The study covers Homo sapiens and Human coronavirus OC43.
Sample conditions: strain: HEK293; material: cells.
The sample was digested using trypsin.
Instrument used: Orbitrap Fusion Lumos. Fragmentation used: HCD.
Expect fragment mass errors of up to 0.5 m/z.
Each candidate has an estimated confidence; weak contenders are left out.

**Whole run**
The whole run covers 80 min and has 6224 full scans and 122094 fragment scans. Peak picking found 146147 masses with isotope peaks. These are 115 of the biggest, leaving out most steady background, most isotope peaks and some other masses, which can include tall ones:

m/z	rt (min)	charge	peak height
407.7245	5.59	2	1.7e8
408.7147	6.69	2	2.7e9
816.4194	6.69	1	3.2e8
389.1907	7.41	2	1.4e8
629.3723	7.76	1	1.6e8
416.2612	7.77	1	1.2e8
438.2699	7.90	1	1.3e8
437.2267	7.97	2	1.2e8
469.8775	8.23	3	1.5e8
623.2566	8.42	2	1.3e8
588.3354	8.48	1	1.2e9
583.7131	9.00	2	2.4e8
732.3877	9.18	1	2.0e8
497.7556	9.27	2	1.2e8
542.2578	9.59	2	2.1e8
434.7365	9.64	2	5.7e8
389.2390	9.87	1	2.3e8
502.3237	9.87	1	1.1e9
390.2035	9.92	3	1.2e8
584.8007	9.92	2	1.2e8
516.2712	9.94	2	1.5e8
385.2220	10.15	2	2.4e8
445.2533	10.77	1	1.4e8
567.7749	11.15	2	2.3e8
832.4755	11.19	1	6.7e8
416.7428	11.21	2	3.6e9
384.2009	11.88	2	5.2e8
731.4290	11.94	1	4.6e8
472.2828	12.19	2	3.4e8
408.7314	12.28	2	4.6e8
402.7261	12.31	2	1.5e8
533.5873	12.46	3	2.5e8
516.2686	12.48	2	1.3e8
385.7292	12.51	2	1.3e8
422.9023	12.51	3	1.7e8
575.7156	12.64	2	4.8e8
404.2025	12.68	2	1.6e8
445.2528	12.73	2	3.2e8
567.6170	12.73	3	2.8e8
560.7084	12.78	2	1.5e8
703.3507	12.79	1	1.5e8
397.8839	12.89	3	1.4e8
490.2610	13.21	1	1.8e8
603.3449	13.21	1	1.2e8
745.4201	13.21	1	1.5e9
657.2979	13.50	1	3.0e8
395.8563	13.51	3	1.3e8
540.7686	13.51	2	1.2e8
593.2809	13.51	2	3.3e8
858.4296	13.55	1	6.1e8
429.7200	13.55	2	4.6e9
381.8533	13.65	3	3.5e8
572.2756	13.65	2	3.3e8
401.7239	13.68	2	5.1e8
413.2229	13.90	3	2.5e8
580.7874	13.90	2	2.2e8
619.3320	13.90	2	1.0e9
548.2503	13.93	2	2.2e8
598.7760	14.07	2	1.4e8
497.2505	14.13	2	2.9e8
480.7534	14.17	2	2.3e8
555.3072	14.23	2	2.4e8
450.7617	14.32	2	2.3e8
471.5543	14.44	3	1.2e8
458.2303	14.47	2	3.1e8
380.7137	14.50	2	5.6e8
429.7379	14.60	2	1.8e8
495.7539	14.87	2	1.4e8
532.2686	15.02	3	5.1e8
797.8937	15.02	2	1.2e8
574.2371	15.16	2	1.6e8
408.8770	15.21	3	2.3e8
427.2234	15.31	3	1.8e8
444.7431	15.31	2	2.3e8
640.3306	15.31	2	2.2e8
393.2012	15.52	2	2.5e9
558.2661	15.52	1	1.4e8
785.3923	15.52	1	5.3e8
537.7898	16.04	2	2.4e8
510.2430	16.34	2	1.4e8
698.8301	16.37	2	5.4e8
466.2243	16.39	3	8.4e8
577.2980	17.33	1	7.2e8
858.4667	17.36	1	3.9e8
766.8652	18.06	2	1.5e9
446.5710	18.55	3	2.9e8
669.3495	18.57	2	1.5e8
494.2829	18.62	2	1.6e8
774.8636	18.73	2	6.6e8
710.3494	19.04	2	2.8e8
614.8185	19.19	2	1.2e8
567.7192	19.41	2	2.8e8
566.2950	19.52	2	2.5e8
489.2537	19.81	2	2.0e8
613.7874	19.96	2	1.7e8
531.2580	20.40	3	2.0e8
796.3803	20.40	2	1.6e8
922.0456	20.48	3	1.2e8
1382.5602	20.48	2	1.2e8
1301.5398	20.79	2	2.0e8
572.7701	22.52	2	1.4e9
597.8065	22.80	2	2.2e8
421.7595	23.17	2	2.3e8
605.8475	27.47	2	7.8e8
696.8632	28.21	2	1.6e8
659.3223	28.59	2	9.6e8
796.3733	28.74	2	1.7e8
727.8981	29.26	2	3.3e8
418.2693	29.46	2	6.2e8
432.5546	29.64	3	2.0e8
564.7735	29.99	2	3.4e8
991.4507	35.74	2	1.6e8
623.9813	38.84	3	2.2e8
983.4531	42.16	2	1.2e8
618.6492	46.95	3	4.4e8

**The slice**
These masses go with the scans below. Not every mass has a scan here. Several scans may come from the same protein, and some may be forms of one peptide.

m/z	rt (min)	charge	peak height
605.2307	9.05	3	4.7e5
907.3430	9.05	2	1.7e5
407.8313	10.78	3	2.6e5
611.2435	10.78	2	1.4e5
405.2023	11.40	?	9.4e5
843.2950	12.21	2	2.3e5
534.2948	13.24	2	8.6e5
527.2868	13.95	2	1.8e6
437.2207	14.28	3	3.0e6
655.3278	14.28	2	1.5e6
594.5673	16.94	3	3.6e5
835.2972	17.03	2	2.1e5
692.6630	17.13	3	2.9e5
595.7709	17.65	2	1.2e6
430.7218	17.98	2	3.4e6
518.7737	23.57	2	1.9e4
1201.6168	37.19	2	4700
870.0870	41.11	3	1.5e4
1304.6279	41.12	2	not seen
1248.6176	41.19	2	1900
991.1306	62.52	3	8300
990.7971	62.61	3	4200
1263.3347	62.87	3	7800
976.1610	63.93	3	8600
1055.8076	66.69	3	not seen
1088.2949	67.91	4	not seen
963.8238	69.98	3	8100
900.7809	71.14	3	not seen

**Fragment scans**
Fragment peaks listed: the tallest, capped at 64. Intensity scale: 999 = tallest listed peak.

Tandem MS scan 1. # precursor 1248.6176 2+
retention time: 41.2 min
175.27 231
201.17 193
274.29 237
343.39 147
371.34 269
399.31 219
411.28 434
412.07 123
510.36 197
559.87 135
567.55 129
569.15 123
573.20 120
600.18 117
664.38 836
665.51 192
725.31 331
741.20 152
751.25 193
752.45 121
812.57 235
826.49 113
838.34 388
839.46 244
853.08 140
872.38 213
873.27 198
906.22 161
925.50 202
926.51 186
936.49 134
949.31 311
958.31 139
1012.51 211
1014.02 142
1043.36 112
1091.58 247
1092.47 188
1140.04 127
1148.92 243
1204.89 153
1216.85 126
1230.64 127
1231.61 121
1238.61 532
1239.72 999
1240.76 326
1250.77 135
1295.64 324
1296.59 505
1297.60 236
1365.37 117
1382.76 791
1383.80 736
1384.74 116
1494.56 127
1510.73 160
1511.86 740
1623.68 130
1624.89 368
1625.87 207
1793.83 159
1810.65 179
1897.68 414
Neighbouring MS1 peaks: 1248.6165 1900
Putative peptide: SLLGLDSGELQ[+0.9840]SGPESSSSPGVHVR 0.80; SLLGLDSGELQSGPESSSSPGVHVR at M+1 0.10
Protein: Tuberin (TSC2, P49815)
Peak assignments under the best match: [(175.27, "y1 +R"), (274.29, "y2 +V"), (411.28, "y3 +H"), (510.36, "y4 +V"), (567.55, "y5 +G"), (664.38, "y6 +P"), (751.25, "y7 +S"), (838.34, "y8 +S"), (925.50, "y9 +S"), (1012.51, "y10 +S"), (1238.61, "y12 +PE"), (1295.64, "y13 +G"), (1382.76, "y14 +S"), (1511.86, "y15 +Q[+0.9840]"), (1624.89, "y16 +L"), (1810.65, "y18 +GE"), (906.22, "y18^2"), (1897.68, "y19 +S"), (949.31, "y19^2"), (1148.92, "y23^2"), (201.17, "b2 +SL"), (371.34, "b4 +LG"), (872.38, "b9"), (1793.83, "y18-NH3"), (725.31, "b8-H2O"), (343.39, "a4"), (1230.64, "a13"), (1239.72, "precursor-H2O^2"), (665.51, "y6 iso1"), (752.45, "y7 iso1"), (839.46, "y8 iso1"), (1383.80, "y14 iso1"), (1625.87, "y16 iso1")]

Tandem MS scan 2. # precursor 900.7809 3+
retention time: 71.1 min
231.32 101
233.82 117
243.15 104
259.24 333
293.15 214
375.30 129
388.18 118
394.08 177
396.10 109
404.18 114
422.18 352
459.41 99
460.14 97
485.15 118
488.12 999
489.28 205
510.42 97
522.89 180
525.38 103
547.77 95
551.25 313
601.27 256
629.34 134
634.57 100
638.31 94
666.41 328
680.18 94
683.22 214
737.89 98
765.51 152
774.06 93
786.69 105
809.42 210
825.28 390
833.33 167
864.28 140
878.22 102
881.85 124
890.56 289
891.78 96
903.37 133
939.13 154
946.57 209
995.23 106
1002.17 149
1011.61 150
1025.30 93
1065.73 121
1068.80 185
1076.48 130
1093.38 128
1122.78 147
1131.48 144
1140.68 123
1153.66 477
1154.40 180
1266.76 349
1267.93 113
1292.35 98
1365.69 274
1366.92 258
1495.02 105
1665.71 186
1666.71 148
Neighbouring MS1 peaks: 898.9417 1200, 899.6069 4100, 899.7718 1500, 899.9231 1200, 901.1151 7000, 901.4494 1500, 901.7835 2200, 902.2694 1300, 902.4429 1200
Putative peptide: [-17.0265]-QFYEEELINSVVISQLSHIPEDK 0.99
Protein: Tuberin (TSC2, P49815)
Peak assignments: [(488.12, "y4"), (601.27, "y5 +I"), (825.28, "y7 +SH"), (1153.66, "y10 +SQL"), (1266.76, "y11 +I"), (1365.69, "y12 +V"), (683.22, "y12^2"), (1665.71, "y15 +NSV"), (833.33, "y15^2"), (946.57, "y17^2 +LI"), (259.24, "b2 +[-17.0265]-QF"), (422.18, "b3 +Y"), (551.25, "b4 +E"), (680.18, "b5 +E"), (881.85, "b15^2"), (1002.17, "y18-H2O^2"), (404.18, "b3-H2O"), (765.51, "b13-H2O^2"), (394.08, "a3"), (489.28, "y4 iso1"), (1267.93, "y11 iso1"), (1666.71, "y15 iso1")]

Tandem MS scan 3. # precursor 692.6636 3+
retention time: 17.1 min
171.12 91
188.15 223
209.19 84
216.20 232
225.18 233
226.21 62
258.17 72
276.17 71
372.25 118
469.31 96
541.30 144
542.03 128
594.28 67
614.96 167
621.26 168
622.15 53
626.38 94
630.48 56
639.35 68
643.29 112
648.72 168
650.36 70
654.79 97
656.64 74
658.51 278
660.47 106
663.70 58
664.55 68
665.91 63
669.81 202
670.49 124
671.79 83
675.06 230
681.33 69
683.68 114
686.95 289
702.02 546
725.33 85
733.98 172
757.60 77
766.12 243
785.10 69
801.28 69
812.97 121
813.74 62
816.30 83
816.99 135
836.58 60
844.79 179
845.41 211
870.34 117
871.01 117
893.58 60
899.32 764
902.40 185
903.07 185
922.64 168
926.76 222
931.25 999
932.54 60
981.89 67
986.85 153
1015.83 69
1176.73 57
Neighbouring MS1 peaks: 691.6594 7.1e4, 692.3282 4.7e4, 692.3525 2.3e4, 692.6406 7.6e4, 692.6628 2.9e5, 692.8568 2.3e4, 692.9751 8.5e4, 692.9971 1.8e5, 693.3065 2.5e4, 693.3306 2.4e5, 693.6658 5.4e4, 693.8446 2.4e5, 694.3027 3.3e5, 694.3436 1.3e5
Putative peptide: NTGN[+0.9840]GTQSSM[+15.9949]GSPLTRPTPR 0.70; NTGNGTQ[+0.9840]SSM[+15.9949]GSPLTRPTPR 0.30
Protein: CLIP-associating protein 2 (CLASP2, O75122)
Peak assignments under the best match: [(626.38, "y5"), (469.31, "y8^2 +PLT"), (541.30, "y10^2 +GS"), (614.96, "y11^2 +M[+15.9949]"), (658.51, "y12^2 +S"), (702.02, "y13^2 +S"), (766.12, "y14^2 +Q"), (816.30, "y15^2 +T"), (845.41, "y16^2 +G"), (902.40, "y17^2 +N[+0.9840]"), (931.25, "y18^2 +G"), (621.26, "y18^3"), (654.79, "y19^3 +T"), (216.20, "b2 +NT"), (893.58, "y17-H2O^2"), (188.15, "a2"), (686.95, "precursor-H2O^3")]

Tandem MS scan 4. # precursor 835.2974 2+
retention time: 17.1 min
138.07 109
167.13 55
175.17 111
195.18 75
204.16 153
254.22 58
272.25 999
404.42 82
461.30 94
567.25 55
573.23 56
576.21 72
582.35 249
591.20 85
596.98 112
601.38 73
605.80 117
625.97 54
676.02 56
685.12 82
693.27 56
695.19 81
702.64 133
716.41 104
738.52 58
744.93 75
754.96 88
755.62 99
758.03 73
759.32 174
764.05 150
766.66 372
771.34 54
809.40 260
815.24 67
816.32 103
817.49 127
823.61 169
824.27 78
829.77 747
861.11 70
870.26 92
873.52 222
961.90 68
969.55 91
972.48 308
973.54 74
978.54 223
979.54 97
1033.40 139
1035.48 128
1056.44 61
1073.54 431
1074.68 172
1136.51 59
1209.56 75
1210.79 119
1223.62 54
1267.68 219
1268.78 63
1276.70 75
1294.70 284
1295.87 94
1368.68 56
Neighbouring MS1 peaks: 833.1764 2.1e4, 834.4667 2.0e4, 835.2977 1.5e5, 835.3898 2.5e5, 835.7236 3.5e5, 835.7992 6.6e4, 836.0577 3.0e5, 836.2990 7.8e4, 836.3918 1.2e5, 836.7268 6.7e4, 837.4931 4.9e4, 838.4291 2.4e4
Putative peptide: DDGDSM[+15.9949]C[+57.0215]GGPGMSDPR 0.99
Protein: CLIP-associating protein 2 (CLASP2, O75122)
Peak assignments: [(175.17, "y1 +R"), (272.25, "y2 +P"), (759.32, "y7"), (816.32, "y8 +G"), (873.52, "y9 +G"), (1033.40, "y10 +C[+57.0215]"), (591.20, "y11^2 +M[+15.9949]"), (1267.68, "y12 +S"), (254.22, "y2-H2O"), (1268.78, "y12 iso1")]

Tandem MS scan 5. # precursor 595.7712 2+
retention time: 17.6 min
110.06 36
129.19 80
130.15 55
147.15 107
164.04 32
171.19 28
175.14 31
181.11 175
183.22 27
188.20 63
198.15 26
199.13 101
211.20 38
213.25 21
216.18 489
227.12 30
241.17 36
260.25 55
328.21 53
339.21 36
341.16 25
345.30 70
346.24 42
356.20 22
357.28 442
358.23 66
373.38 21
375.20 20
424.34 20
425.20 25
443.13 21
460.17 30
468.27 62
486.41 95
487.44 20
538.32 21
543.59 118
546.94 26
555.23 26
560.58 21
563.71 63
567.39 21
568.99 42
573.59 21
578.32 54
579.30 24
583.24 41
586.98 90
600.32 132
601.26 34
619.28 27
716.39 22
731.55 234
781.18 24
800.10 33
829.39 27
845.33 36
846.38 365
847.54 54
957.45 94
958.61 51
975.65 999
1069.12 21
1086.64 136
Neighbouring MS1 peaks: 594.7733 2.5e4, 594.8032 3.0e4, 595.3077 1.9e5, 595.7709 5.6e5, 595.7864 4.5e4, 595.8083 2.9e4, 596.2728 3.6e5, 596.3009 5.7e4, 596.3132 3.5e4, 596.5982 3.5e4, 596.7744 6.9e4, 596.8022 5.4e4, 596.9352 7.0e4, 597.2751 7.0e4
Putative peptide: SQEDMNEPLK 0.99
Protein: CLIP-associating protein 2 (CLASP2, O75122)
Peak assignments: [(147.15, "y1 +K"), (260.25, "y2 +L"), (357.28, "y3 +P"), (486.41, "y4 +E"), (600.32, "y5 +N"), (731.55, "y6 +M"), (846.38, "y7 +D"), (975.65, "y8 +E"), (216.18, "b2 +SQ"), (345.30, "b3 +E"), (460.17, "b4 +D"), (129.19, "y1-H2O"), (339.21, "y3-H2O"), (468.27, "y4-H2O"), (829.39, "y7-NH3"), (957.45, "y8-H2O"), (1086.64, "y9-NH3"), (543.59, "y9-H2O^2"), (198.15, "b2-H2O"), (199.13, "b2-NH3"), (328.21, "b3-NH3"), (443.13, "b4-NH3"), (188.20, "a2"), (586.98, "precursor-H2O^2"), (358.23, "y3 iso1"), (487.44, "y4 iso1"), (601.26, "y5 iso1"), (847.54, "y7 iso1")]

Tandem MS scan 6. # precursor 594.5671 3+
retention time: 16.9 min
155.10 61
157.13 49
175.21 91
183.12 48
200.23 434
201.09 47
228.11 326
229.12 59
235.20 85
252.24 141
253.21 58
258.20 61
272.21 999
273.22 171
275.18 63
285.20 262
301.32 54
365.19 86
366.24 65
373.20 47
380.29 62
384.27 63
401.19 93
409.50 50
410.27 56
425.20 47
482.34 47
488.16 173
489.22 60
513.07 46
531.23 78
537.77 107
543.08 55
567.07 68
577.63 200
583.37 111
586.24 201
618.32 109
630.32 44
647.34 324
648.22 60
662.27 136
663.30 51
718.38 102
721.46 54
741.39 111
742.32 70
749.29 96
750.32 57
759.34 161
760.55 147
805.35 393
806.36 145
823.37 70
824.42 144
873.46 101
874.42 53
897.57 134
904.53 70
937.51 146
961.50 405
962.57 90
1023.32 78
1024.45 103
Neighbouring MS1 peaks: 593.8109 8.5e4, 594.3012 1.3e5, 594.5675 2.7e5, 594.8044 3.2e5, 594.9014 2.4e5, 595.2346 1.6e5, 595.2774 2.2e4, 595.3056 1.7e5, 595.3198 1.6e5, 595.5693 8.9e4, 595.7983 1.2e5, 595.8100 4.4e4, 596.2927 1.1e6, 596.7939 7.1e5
Compared with scan 4, this peptide measures about 112.10 Da heavier. The peaks in common include that scan's y1, y2, y7 and y9.
Putative peptide: KDDGDSMC[+57.0215]GGPGMSDPR 0.99
Protein: CLIP-associating protein 2 (CLASP2, O75122)
Peak assignments: [(175.21, "y1 +R"), (272.21, "y2 +P"), (662.27, "y6"), (759.34, "y7 +P"), (380.29, "y7^2"), (873.46, "y9 +GG"), (531.23, "b5"), (618.32, "b6 +S"), (749.29, "b7 +M"), (1023.32, "b10 +C[+57.0215]GG"), (157.13, "y1-H2O"), (741.39, "y7-H2O"), (663.30, "y6 iso1"), (750.32, "b7 iso1"), (874.42, "y9 iso1")]

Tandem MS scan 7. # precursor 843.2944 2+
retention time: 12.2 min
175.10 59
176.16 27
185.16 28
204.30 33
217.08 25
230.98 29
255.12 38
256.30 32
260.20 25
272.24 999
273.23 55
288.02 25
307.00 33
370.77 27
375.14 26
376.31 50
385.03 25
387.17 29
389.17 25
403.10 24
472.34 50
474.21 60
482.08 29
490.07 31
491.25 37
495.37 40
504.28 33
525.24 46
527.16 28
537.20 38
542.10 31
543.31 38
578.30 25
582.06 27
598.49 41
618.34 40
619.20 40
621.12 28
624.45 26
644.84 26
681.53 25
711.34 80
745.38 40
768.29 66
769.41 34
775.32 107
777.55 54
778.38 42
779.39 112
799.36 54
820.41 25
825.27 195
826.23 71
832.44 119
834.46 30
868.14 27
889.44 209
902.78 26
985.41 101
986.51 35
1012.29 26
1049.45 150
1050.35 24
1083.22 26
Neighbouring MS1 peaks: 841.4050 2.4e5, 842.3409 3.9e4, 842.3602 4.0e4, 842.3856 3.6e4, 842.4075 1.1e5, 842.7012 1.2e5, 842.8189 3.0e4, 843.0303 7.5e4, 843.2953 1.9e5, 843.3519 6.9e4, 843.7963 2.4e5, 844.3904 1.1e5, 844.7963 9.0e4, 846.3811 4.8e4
Compared with scan 4, the neutral mass is about 15.99 Da heavier. Recurring here: that scan's y1 and y2. Shifted by that mass: that scan's y7 to 775.32, y8 to 832.44, y9 to 889.44, y10 to 1049.45.
Putative peptide: DDGDSM[+15.9949]C[+57.0215]GGPGM[+15.9949]SDPR 0.99
Protein: CLIP-associating protein 2 (CLASP2, O75122)
Peak assignments: [(175.10, "y1 +R"), (272.24, "y2 +P"), (387.17, "y3 +D"), (474.21, "y4 +S"), (775.32, "y7 +PGM[+15.9949]"), (832.44, "y8 +G"), (889.44, "y9 +G"), (1049.45, "y10 +C[+57.0215]"), (288.02, "b3 +DDG"), (403.10, "b4 +D"), (619.20, "b6-H2O"), (779.39, "b7-H2O"), (260.20, "a3"), (375.14, "a4"), (1050.35, "y10 iso1")]

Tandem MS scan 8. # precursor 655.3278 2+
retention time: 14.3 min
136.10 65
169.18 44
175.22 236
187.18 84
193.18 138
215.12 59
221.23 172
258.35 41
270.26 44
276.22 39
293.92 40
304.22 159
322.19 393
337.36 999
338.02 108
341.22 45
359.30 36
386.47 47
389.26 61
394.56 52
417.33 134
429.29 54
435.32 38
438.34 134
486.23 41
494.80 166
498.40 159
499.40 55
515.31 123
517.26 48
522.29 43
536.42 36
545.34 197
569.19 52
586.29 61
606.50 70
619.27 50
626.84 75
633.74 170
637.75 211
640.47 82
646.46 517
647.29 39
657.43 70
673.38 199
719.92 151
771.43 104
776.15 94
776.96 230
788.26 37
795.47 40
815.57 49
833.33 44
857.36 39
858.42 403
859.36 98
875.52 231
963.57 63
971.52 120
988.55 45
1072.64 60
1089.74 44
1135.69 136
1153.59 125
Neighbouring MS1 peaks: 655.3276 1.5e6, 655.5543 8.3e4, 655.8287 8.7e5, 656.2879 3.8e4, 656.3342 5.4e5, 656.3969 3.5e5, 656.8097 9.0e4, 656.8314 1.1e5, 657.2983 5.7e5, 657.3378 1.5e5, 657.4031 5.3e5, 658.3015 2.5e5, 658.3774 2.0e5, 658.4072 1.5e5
Putative peptide: GYTISDSAPSRR 0.99
Protein: Tuberin (TSC2, P49815)
Peak assignments: [(175.22, "y1 +R"), (515.31, "y4 +PSR"), (586.29, "y5 +A"), (673.38, "y6 +S"), (337.36, "y6^2"), (875.52, "y8 +SD"), (438.34, "y8^2"), (988.55, "y9 +I"), (494.80, "y9^2"), (1089.74, "y10 +T"), (545.34, "y10^2"), (221.23, "b2 +GY"), (322.19, "b3 +T"), (435.32, "b4 +I"), (522.29, "b5 +S"), (795.47, "b8 +DSA"), (1135.69, "b11 +PSR"), (498.40, "y4-NH3"), (771.43, "y7-NH3"), (857.36, "y8-H2O"), (858.42, "y8-NH3"), (971.52, "y9-NH3"), (1072.64, "y10-NH3"), (304.22, "b3-H2O"), (417.33, "b4-H2O"), (619.27, "b6-H2O"), (193.18, "a2"), (646.46, "precursor-H2O^2"), (136.10, "immonium Y"), (499.40, "y4-NH3 iso1"), (859.36, "y8-NH3 iso1")]

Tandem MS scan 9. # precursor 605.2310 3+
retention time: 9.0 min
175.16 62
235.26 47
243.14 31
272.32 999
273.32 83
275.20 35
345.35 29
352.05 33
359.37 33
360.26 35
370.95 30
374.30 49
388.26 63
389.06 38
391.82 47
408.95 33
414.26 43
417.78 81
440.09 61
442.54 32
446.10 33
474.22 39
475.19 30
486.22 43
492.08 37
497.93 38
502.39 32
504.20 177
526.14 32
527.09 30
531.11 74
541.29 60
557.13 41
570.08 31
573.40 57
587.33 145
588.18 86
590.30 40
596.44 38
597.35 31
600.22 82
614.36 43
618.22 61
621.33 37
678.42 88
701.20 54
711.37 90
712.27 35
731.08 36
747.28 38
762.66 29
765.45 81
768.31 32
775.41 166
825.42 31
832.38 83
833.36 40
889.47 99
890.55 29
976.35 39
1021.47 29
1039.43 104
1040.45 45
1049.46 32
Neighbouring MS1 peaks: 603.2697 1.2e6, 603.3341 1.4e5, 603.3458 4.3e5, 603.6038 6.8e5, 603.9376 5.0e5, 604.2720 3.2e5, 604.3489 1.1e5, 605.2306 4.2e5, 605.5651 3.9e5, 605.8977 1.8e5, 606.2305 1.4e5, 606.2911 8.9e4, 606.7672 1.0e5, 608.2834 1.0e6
Relative to scan 6, the neutral mass is about 31.99 Da heavier. Recurring here: that scan's b6, y1 and y2.
Putative peptide: KDDGDSM[+15.9949]C[+57.0215]GGPGM[+15.9949]SDPR 0.99
Protein: CLIP-associating protein 2 (CLASP2, O75122)
Peak assignments: [(175.16, "y1 +R"), (272.32, "y2 +P"), (474.22, "y4 +SD"), (621.33, "y5 +M[+15.9949]"), (678.42, "y6 +G"), (775.41, "y7 +P"), (832.38, "y8 +G"), (889.47, "y9 +G"), (1049.46, "y10 +C[+57.0215]"), (359.37, "b3 +KDD"), (618.22, "b6 +GDS"), (765.45, "b7 +M[+15.9949]"), (1039.43, "b10 +C[+57.0215]GG"), (600.22, "b6-H2O"), (747.28, "b7-H2O"), (833.36, "y8 iso1"), (890.55, "y9 iso1"), (1040.45, "b10 iso1")]

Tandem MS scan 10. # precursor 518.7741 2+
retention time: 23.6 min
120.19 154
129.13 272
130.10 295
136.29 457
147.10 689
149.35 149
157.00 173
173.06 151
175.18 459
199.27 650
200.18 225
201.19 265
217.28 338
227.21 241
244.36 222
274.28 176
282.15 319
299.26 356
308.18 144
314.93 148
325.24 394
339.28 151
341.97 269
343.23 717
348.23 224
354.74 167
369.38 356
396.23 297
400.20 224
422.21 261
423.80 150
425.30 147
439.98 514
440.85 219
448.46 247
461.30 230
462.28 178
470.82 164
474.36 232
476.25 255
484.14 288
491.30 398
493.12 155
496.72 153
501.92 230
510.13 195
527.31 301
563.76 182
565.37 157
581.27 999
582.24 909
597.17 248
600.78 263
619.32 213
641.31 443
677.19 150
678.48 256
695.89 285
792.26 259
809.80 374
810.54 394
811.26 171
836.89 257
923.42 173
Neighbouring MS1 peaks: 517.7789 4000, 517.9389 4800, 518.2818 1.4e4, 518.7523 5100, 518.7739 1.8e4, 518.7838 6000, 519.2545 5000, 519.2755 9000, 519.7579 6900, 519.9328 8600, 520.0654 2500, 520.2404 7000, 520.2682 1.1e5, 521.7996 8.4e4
Putative peptide: [-17.0265]-QGLNNSPPVK 0.99
Protein: Tuberin (TSC2, P49815)
Peak assignments: [(147.10, "y1 +K"), (343.23, "y3 +PV"), (527.31, "y5 +SP"), (641.31, "y6 +N"), (282.15, "b3 +[-17.0265]-QGL"), (396.23, "b4 +N"), (597.17, "b6 +NS"), (129.13, "y1-H2O"), (130.10, "y1-NH3"), (325.24, "y3-H2O"), (422.21, "y4-H2O"), (493.12, "b5-NH3"), (677.19, "b7-NH3")]

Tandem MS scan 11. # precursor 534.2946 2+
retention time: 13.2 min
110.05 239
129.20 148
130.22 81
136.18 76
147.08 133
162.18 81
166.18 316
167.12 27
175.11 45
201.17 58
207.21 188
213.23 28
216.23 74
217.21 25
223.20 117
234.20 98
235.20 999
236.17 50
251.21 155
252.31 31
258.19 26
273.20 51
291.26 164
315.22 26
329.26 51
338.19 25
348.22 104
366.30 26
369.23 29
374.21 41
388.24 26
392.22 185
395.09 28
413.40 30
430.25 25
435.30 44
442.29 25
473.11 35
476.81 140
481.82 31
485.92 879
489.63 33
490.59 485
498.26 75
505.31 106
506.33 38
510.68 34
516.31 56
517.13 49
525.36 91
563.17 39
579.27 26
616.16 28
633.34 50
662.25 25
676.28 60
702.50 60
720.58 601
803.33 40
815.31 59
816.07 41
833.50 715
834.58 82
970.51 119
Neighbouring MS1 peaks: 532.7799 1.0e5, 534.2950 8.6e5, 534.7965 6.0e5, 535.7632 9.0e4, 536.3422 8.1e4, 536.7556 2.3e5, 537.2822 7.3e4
Putative peptide: PHLSQLTGSK 0.99
Protein: CLIP-associating protein 2 (CLASP2, O75122)
Peak assignments: [(147.08, "y1 +K"), (234.20, "y2 +S"), (291.26, "y3 +G"), (392.22, "y4 +T"), (505.31, "y5 +L"), (633.34, "y6 +Q"), (720.58, "y7 +S"), (833.50, "y8 +L"), (970.51, "y9 +H"), (485.92, "y9^2"), (235.20, "b2 +PH"), (348.22, "b3 +L"), (435.30, "b4 +S"), (563.17, "b5 +Q"), (676.28, "b6 +L"), (129.20, "y1-H2O"), (216.23, "y2-H2O"), (273.20, "y3-H2O"), (374.21, "y4-H2O"), (702.50, "y7-H2O"), (476.81, "y9-H2O^2"), (207.21, "a2"), (525.36, "precursor-H2O^2"), (110.05, "immonium H"), (506.33, "y5 iso1"), (834.58, "y8 iso1")]

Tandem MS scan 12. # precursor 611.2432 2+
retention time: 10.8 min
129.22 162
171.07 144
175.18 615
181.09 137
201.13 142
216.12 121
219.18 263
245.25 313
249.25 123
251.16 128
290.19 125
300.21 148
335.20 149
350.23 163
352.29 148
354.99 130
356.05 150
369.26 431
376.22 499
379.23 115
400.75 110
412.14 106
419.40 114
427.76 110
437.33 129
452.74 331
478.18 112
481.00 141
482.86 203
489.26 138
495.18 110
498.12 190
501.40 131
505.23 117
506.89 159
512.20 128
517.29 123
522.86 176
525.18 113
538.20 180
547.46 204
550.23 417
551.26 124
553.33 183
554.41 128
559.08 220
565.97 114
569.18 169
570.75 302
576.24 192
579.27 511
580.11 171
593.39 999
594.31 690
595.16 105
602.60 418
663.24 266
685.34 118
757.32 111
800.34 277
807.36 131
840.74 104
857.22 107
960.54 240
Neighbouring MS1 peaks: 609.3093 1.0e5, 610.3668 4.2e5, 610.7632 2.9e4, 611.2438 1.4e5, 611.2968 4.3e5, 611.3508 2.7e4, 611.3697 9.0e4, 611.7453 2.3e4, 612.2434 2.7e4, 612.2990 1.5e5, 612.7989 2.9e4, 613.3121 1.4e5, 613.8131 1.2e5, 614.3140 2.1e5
Putative peptide: NM[+15.9949]C[+57.0215]HLMEDR 0.99
Protein: Tuberin (TSC2, P49815)
Peak assignments: [(175.18, "y1 +R"), (290.19, "y2 +D"), (550.23, "y4 +ME"), (663.24, "y5 +L"), (800.34, "y6 +H"), (400.75, "y6^2"), (960.54, "y7 +C[+57.0215]"), (559.08, "b4"), (602.60, "precursor-H2O^2"), (551.26, "y4 iso1")]

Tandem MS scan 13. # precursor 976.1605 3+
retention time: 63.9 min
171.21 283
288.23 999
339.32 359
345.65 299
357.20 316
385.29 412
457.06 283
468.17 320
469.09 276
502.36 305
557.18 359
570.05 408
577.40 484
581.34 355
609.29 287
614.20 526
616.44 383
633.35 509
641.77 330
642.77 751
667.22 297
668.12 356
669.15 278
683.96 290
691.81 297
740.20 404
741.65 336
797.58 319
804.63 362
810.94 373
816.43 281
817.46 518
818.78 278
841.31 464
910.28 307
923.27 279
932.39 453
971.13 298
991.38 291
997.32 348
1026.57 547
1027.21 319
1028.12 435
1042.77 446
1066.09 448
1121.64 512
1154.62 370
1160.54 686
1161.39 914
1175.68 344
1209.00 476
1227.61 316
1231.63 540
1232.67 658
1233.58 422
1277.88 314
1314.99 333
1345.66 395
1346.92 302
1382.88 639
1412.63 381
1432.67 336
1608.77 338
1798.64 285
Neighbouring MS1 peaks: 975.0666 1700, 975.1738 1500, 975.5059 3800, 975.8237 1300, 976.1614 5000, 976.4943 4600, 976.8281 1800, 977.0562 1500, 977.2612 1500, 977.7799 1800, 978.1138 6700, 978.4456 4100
Putative peptide: KPTETQELVQQVLSLATQDSDN[+0.9840]PDLR 0.40; KPTETQELVQQVLSLATQ[+0.9840]DSDNPDLR 0.15; KPTETQELVQQVLSLATQDSDNPDLR at M+1 0.05
Protein: AP-1 complex subunit beta-1 (AP1B1, Q10567), if the peptide is right
Peak assignments under the best match: [(288.23, "y2 +LR"), (817.46, "y7"), (932.39, "y8 +D"), (1161.39, "y10 +TQ"), (581.34, "y10^2"), (1232.67, "y11 +A"), (1345.66, "y12 +L"), (1432.67, "y13 +S"), (1121.64, "y20^2"), (557.18, "b5"), (1026.57, "b9"), (1154.62, "b10 +Q"), (641.77, "b11^2 +Q"), (691.81, "b12^2 +V"), (991.38, "y18-H2O^2"), (667.22, "b6-H2O"), (1233.58, "y11 iso1")]

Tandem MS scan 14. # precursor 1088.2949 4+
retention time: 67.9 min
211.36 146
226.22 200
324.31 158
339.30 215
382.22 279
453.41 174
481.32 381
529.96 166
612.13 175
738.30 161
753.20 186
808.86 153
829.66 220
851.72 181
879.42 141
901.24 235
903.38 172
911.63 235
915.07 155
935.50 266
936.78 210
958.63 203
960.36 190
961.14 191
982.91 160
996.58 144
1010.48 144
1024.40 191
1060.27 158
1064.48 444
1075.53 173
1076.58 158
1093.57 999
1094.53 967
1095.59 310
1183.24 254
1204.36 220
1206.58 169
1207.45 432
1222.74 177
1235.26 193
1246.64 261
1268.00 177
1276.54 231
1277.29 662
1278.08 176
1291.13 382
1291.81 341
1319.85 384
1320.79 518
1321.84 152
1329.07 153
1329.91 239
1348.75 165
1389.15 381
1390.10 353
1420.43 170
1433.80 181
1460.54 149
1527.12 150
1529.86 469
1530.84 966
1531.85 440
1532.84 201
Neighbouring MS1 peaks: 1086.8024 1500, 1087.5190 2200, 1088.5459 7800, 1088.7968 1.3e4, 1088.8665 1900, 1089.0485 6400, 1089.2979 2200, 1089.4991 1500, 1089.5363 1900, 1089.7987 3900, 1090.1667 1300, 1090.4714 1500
Putative peptide: VPGINPSFVFLQLYHSPFFGDESNKPILLPNESQSFER 0.90
Protein: Tuberin (TSC2, P49815)
Peak assignments: [(996.58, "y8"), (1093.57, "y9 +P"), (1206.58, "y10 +L"), (1529.86, "y13 +PIL"), (829.66, "y14^2 +K"), (1276.54, "y22^2"), (1291.13, "y33^3"), (1329.07, "y34^3 +N"), (481.32, "b5"), (911.63, "b9"), (529.96, "b10^2 +F"), (1246.64, "b22^2"), (1075.53, "y9-H2O"), (339.30, "a4"), (226.22, "a3 or y3^2"), (1319.85, "y23^2 or y11")]

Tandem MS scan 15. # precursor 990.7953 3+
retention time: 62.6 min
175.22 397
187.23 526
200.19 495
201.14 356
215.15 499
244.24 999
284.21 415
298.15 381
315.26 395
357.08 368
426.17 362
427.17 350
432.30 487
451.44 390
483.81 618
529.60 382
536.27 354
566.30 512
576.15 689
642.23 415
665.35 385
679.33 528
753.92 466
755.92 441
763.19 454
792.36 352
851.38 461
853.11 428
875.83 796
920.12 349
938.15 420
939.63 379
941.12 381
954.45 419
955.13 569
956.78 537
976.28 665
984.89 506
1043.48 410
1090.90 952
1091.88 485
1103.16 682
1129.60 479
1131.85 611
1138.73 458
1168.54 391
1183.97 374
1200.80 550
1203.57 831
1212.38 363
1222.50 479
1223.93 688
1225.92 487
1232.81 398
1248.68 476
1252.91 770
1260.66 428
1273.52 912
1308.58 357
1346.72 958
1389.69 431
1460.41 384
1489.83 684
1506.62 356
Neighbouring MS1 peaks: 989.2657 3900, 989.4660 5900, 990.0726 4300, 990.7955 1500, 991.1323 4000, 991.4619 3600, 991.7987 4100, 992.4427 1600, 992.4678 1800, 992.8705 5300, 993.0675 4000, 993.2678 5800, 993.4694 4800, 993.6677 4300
Putative peptide: TIVHDLLTTVEELC[+57.0215]DQNEFHGSQER 0.99
Protein: Tuberin (TSC2, P49815)
Peak assignments: [(175.22, "y1 +R"), (432.30, "y3 +QE"), (576.15, "y5 +GS"), (1346.72, "y11"), (1506.62, "y12 +C[+57.0215]"), (753.92, "y12^2"), (939.63, "y15^2 +EEL"), (1260.66, "y21^2"), (215.15, "b2 +TI"), (566.30, "b5 +VHD"), (679.33, "b6 +L"), (792.36, "b7 +L"), (1222.50, "b11"), (1129.60, "b19^2"), (187.23, "a2"), (984.89, "precursor-H2O^3")]

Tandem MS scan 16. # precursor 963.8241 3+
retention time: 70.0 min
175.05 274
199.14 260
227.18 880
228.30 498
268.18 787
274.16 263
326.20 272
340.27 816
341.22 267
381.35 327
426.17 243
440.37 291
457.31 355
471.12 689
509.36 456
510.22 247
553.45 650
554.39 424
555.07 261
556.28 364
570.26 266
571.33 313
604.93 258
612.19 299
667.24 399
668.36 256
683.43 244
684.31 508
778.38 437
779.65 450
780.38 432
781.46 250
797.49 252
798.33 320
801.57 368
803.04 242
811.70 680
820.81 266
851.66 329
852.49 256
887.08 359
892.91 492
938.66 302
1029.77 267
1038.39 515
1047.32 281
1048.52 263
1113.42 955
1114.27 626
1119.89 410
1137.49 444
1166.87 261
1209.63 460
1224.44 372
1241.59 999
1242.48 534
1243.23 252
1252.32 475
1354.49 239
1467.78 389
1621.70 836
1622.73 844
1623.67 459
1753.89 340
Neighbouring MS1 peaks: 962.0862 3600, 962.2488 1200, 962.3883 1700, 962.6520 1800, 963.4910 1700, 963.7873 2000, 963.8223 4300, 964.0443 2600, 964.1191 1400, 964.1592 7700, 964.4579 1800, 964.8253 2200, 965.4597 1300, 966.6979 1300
Putative peptide: ETLNLLLPEIMPGLIQGYDNSESSVR at M+1 0.65; ETLNLLLPEIMPGLIQ[+0.9840]GYDNSESSVR 0.05
Protein: CLIP-associating protein 2 (CLASP2, O75122), if the peptide is right
Peak assignments under the best match: [(175.05, "y1 +R"), (274.16, "y2 +V"), (778.38, "y7"), (1113.42, "y10 +GYD"), (1241.59, "y11 +Q"), (1354.49, "y12 +I"), (1467.78, "y13 +L"), (1621.70, "y15 +PG"), (811.70, "y15^2"), (571.33, "b5"), (684.31, "b6 +L"), (797.49, "b7 +L"), (326.20, "b3-H2O"), (780.38, "b7-NH3"), (781.46, "b7-NH3 iso1"), (1114.27, "y10 iso1"), (1242.48, "y11 iso1"), (1622.73, "y15 iso1")]

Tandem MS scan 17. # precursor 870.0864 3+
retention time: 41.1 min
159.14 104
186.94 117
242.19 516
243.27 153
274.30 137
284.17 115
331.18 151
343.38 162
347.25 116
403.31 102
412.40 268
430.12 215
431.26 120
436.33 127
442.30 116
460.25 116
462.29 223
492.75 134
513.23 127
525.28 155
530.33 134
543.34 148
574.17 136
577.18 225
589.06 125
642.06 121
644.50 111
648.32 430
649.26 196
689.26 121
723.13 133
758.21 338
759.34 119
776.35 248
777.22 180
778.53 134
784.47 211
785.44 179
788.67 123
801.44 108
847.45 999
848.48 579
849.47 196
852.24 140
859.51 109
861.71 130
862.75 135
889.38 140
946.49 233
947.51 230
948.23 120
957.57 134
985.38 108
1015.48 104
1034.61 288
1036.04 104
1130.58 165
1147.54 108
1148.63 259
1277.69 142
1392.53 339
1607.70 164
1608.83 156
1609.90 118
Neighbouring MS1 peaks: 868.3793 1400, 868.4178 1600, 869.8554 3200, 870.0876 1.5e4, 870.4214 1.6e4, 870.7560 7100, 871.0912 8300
Putative peptide: IQTSLTSASLGSADENSVAQADDSLK 0.99
Protein: Tuberin (TSC2, P49815)
Peak assignments: [(347.25, "y3 +SLK"), (462.29, "y4 +D"), (577.18, "y5 +D"), (648.32, "y6 +A"), (776.35, "y7 +Q"), (847.45, "y8 +A"), (946.49, "y9 +V"), (1147.54, "y11 +NS"), (242.19, "b2 +IQ"), (430.12, "b4 +TS"), (543.34, "b5 +L"), (644.50, "b6 +T"), (889.38, "b9 +SAS"), (788.67, "b16^2"), (1015.48, "y10-H2O"), (1130.58, "y11-NH3"), (525.28, "b5-H2O"), (784.47, "b8-H2O"), (649.26, "y6 iso1"), (848.48, "y8 iso1")]

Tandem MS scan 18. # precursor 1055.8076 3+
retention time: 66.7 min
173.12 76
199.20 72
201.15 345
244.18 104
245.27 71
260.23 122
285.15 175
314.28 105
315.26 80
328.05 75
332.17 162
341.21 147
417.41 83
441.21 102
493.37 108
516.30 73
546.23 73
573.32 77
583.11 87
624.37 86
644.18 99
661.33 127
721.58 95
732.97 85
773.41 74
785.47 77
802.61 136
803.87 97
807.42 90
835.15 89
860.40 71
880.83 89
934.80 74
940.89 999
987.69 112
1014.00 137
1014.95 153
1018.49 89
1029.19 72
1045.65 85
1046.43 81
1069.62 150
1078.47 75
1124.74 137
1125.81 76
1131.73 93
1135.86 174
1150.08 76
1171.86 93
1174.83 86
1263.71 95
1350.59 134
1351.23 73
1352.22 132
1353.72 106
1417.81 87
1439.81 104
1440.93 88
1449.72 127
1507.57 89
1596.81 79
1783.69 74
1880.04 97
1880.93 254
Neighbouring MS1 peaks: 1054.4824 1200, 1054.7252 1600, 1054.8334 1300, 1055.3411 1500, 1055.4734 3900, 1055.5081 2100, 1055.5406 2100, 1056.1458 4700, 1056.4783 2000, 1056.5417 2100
Putative peptide: none found

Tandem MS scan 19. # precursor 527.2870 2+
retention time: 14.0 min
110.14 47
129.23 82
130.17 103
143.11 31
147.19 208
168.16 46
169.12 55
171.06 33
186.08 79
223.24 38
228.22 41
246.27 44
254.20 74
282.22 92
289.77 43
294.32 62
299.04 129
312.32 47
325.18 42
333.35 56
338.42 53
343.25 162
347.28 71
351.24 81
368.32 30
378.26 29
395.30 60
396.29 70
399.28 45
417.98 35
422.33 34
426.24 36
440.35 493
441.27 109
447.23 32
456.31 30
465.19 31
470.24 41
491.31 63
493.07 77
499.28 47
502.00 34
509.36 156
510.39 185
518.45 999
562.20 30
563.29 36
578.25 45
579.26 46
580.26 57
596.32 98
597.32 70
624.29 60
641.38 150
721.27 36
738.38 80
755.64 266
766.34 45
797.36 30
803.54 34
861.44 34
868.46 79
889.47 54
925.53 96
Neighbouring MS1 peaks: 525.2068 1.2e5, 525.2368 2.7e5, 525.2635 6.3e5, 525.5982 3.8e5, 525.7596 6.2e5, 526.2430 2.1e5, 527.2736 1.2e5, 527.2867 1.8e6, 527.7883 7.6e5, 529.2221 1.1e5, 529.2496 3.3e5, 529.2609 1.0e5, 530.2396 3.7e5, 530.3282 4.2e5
Against scan 10, this peptide measures about 17.03 Da heavier. The peaks in common include scan 10's y1, y3 and y6. Moved by the same mass: scan 10's b3 to 299.04.
Putative peptide: QGLNNSPPVK 0.99
Protein: Tuberin (TSC2, P49815)
Peak assignments: [(147.19, "y1 +K"), (246.27, "y2 +V"), (343.25, "y3 +P"), (440.35, "y4 +P"), (641.38, "y6 +NS"), (378.26, "y7^2 +N"), (868.46, "y8 +L"), (925.53, "y9 +G"), (186.08, "b2 +QG"), (299.04, "b3 +L"), (129.23, "y1-H2O"), (130.17, "y1-NH3"), (228.22, "y2-H2O"), (422.33, "y4-H2O"), (738.38, "y7-NH3"), (168.16, "b2-H2O"), (169.12, "b2-NH3"), (282.22, "b3-NH3"), (395.30, "b4-H2O"), (396.29, "b4-NH3"), (596.32, "b6-H2O"), (889.47, "b9-H2O"), (499.28, "a5"), (509.36, "y5-H2O or b5-H2O"), (510.39, "y5-NH3 or b5-NH3"), (518.45, "precursor-H2O^2"), (441.27, "y4 iso1")]

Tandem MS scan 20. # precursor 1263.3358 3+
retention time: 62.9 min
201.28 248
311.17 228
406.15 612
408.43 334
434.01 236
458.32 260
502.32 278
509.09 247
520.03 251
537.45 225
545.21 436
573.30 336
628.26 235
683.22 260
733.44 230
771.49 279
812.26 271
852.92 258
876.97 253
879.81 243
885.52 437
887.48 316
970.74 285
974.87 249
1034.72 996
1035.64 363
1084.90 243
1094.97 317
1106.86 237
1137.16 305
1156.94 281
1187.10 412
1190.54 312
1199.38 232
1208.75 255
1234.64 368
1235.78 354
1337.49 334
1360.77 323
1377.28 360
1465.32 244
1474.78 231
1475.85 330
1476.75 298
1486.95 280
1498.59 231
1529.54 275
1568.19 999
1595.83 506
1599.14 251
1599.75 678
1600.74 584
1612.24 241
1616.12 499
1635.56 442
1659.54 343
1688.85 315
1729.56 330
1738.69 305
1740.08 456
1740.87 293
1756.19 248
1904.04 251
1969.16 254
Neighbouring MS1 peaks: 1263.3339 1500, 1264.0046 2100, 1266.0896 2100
Putative peptide: NSFGLAPAAPLQ[+0.9840]VHAPLSPNQTVEISLPLSTVGSVM[+15.9949]K 0.25; NSFGLAPAAPLQVHAPLSPNQTVEISLPLSTVGSVM[+15.9949]K at M+1 0.20; NSFGLAPAAPLQVHAPLSPN[+0.9840]QTVEISLPLSTVGSVM[+15.9949]K 0.15; NSFGLAPAAPLQVHAPLSPNQ[+0.9840]TVEISLPLSTVGSVM[+15.9949]K 0.15
Protein: AP-1 complex subunit beta-1 (AP1B1, Q10567), if the peptide is right
Peak assignments under the best match: [(537.45, "y5"), (1034.72, "y10"), (1234.64, "y12 +SL"), (1599.75, "y31^2"), (1635.56, "y32^2 +A"), (406.15, "b4"), (1475.85, "b15"), (1106.86, "b22^2"), (502.32, "b5-NH3"), (573.30, "b6-NH3"), (1156.94, "b23^2 or y22^2"), (1035.64, "y10 iso1"), (1235.78, "y12 iso1")]

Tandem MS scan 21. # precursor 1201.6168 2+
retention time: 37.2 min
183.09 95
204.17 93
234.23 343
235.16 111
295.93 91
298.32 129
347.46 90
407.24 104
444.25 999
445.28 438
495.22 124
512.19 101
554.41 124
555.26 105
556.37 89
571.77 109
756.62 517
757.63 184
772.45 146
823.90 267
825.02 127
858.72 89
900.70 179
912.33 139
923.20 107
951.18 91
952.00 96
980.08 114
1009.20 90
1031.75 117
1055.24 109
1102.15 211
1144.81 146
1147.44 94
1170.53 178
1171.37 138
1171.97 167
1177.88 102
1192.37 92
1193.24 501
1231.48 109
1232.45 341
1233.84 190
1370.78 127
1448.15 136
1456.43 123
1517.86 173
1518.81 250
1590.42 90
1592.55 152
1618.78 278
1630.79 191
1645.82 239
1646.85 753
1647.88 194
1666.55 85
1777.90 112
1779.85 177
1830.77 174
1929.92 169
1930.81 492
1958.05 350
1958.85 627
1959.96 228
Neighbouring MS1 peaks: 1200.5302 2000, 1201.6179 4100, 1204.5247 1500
Putative peptide: VVSSEGGRPSVDLSFQ[+0.9840]PSQPLSK 0.85; VVSSEGGRPSVDLSFQPSQPLSK at M+1 0.10
Protein: Tuberin (TSC2, P49815)
Peak assignments under the best match: [(234.23, "y2 +SK"), (444.25, "y4 +PL"), (756.62, "y7 +PSQ"), (1232.45, "y11"), (1630.79, "y15"), (951.18, "y18^2 +GGR"), (772.45, "b8"), (1170.53, "b12"), (1370.78, "b14 +LS"), (1517.86, "b15 +F"), (1646.85, "b16 +Q[+0.9840]"), (823.90, "b16^2"), (1830.77, "b18 +PS"), (1958.85, "b19 +Q"), (980.08, "b19^2"), (554.41, "y5-H2O"), (1618.78, "a16"), (757.63, "y7 iso1"), (1171.37, "b12 iso1"), (1647.88, "b16 iso1"), (1959.96, "b19 iso1")]

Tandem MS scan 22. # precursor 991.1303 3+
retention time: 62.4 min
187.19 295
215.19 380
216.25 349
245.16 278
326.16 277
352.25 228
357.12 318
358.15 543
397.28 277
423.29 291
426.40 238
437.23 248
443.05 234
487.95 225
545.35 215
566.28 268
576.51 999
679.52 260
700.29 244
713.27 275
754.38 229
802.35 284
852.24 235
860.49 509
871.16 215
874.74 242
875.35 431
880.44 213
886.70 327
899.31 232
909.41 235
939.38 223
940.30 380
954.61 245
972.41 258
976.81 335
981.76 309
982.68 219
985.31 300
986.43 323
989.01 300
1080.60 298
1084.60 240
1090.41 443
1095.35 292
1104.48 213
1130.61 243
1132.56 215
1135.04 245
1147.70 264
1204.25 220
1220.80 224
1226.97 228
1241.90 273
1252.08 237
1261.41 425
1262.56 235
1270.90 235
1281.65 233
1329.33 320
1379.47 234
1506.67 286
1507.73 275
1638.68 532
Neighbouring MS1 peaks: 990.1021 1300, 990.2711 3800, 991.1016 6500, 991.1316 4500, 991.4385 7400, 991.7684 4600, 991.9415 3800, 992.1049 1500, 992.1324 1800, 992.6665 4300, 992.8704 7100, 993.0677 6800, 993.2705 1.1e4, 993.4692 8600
Compared with scan 15, this peptide measures about 1.01 Da heavier. Recurring here: that scan's b2, b5, b6, y5 and y12^2.
Putative peptide: TIVHDLLTTVEELC[+57.0215]DQN[+0.9840]EFHGSQER 0.85; TIVHDLLTTVEELC[+57.0215]DQ[+0.9840]NEFHGSQER 0.10
Protein: Tuberin (TSC2, P49815)
Peak assignments under the best match: [(576.51, "y5"), (713.27, "y6 +H"), (357.12, "y6^2"), (860.49, "y7 +F"), (1104.48, "y9 +N[+0.9840]E"), (754.38, "y12^2 +C[+57.0215]DQ"), (875.35, "y14^2 +EL"), (940.30, "y15^2 +E"), (1090.41, "y18^2 +TTV"), (1261.41, "y21^2 +DLL"), (1329.33, "y22^2 +H"), (1379.47, "y23^2 +V"), (215.19, "b2 +TI"), (566.28, "b5 +VHD"), (679.52, "b6 +L"), (1226.97, "b21^2"), (1270.90, "b22^2 +S"), (972.41, "y8-NH3"), (1252.08, "y21-H2O^2"), (187.19, "a2"), (423.29, "a4"), (985.31, "precursor-H2O^3")]

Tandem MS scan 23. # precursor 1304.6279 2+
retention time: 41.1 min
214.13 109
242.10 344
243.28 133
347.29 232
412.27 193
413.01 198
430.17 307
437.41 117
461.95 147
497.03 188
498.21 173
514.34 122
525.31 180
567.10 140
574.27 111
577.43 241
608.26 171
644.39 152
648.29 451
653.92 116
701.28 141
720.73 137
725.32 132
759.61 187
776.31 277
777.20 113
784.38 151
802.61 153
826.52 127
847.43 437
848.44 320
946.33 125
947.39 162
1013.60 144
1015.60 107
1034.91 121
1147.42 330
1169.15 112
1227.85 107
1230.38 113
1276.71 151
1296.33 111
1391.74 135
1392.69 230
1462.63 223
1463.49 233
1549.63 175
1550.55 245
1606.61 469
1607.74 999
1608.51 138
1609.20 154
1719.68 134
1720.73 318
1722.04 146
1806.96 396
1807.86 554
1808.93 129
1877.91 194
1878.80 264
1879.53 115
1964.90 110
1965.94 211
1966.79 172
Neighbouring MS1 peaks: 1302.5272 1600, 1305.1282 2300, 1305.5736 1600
The same neutral mass as scan 17, in a different charge state and at about the same time. The peaks in common include that scan's b6, y3, y5, y6, y7, y8, y9 and y11.
Putative peptide: IQTSLTSASLGSADENSVAQADDSLK 0.99
Protein: Tuberin (TSC2, P49815)
Peak assignments: [(347.29, "y3 +SLK"), (577.43, "y5 +DD"), (648.29, "y6 +A"), (776.31, "y7 +Q"), (847.43, "y8 +A"), (946.33, "y9 +V"), (1147.42, "y11 +NS"), (1276.71, "y12 +E"), (1391.74, "y13 +D"), (1462.63, "y14 +A"), (1549.63, "y15 +S"), (1606.61, "y16 +G"), (1719.68, "y17 +L"), (1806.96, "y18 +S"), (1877.91, "y19 +A"), (1964.90, "y20 +S"), (242.10, "b2 +IQ"), (430.17, "b4 +TS"), (644.39, "b6 +LT"), (802.61, "b8 +SA"), (1015.60, "y10-H2O"), (412.27, "b4-H2O"), (413.01, "b4-NH3"), (525.31, "b5-H2O"), (784.38, "b8-H2O"), (214.13, "a2"), (777.20, "y7 iso1"), (1463.49, "y14 iso1"), (1878.80, "y19 iso1")]

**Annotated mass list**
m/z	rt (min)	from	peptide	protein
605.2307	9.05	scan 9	KDDGDSM[+15.9949]C[+57.0215]GGPGM[+15.9949]SDPR	CLASP2
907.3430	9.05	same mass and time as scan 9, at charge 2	KDDGDSM[+15.9949]C[+57.0215]GGPGM[+15.9949]SDPR	CLASP2
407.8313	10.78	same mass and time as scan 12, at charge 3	NM[+15.9949]C[+57.0215]HLMEDR	TSC2
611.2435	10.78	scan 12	NM[+15.9949]C[+57.0215]HLMEDR	TSC2
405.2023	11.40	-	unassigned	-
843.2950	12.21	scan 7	DDGDSM[+15.9949]C[+57.0215]GGPGM[+15.9949]SDPR	CLASP2
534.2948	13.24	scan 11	PHLSQLTGSK	CLASP2
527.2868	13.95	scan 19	QGLNNSPPVK	TSC2
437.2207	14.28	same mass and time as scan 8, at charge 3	GYTISDSAPSRR	TSC2
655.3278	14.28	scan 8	GYTISDSAPSRR	TSC2
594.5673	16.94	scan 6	KDDGDSMC[+57.0215]GGPGMSDPR	CLASP2
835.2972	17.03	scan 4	DDGDSM[+15.9949]C[+57.0215]GGPGMSDPR	CLASP2
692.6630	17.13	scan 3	NTGN[+0.9840]GTQSSM[+15.9949]GSPLTRPTPR (site uncertain)	CLASP2
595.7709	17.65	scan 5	SQEDMNEPLK	CLASP2
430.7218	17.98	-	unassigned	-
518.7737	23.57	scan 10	[-17.0265]-QGLNNSPPVK	TSC2
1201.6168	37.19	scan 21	VVSSEGGRPSVDLSFQ[+0.9840]PSQPLSK	TSC2
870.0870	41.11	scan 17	IQTSLTSASLGSADENSVAQADDSLK	TSC2
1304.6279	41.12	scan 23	IQTSLTSASLGSADENSVAQADDSLK	TSC2
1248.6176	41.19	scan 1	SLLGLDSGELQ[+0.9840]SGPESSSSPGVHVR (uncertain)	TSC2
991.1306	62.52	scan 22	TIVHDLLTTVEELC[+57.0215]DQN[+0.9840]EFHGSQER (site uncertain)	TSC2
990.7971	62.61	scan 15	TIVHDLLTTVEELC[+57.0215]DQNEFHGSQER	TSC2
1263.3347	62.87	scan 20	NSFGLAPAAPLQ[+0.9840]VHAPLSPNQTVEISLPLSTVGSVM[+15.9949]K (only a guess)	AP1B1, if the peptide is right
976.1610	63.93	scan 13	KPTETQELVQQVLSLATQDSDN[+0.9840]PDLR (only a guess)	AP1B1, if the peptide is right
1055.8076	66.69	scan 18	unassigned	-
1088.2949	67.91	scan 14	VPGINPSFVFLQLYHSPFFGDESNKPILLPNESQSFER	TSC2
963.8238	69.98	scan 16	ETLNLLLPEIMPGLIQGYDNSESSVR at M+1 (uncertain)	CLASP2, if the peptide is right
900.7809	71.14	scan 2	[-17.0265]-QFYEEELINSVVISQLSHIPEDK	TSC2

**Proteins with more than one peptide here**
- Scans 1, 2, 8, 10, 12, 14, 15, 17, 19, 21, 22 and 23: 9 peptides of Tuberin (TSC2, P49815). These scans cover residues 275-283, 382-406, 478-500, 955-964, 991-1016, 1079-1103, 1362-1384, 1460-1471 and 1492-1529 of its 1807 residues.
- Scans 3, 4, 5, 6, 7, 9 and 11: 5 peptides of CLIP-associating protein 2 (CLASP2, O75122). These scans cover residues 881-900, 955-964, 969-985 and 1257-1266 of its 1294 residues. Scan 16 may belong here too.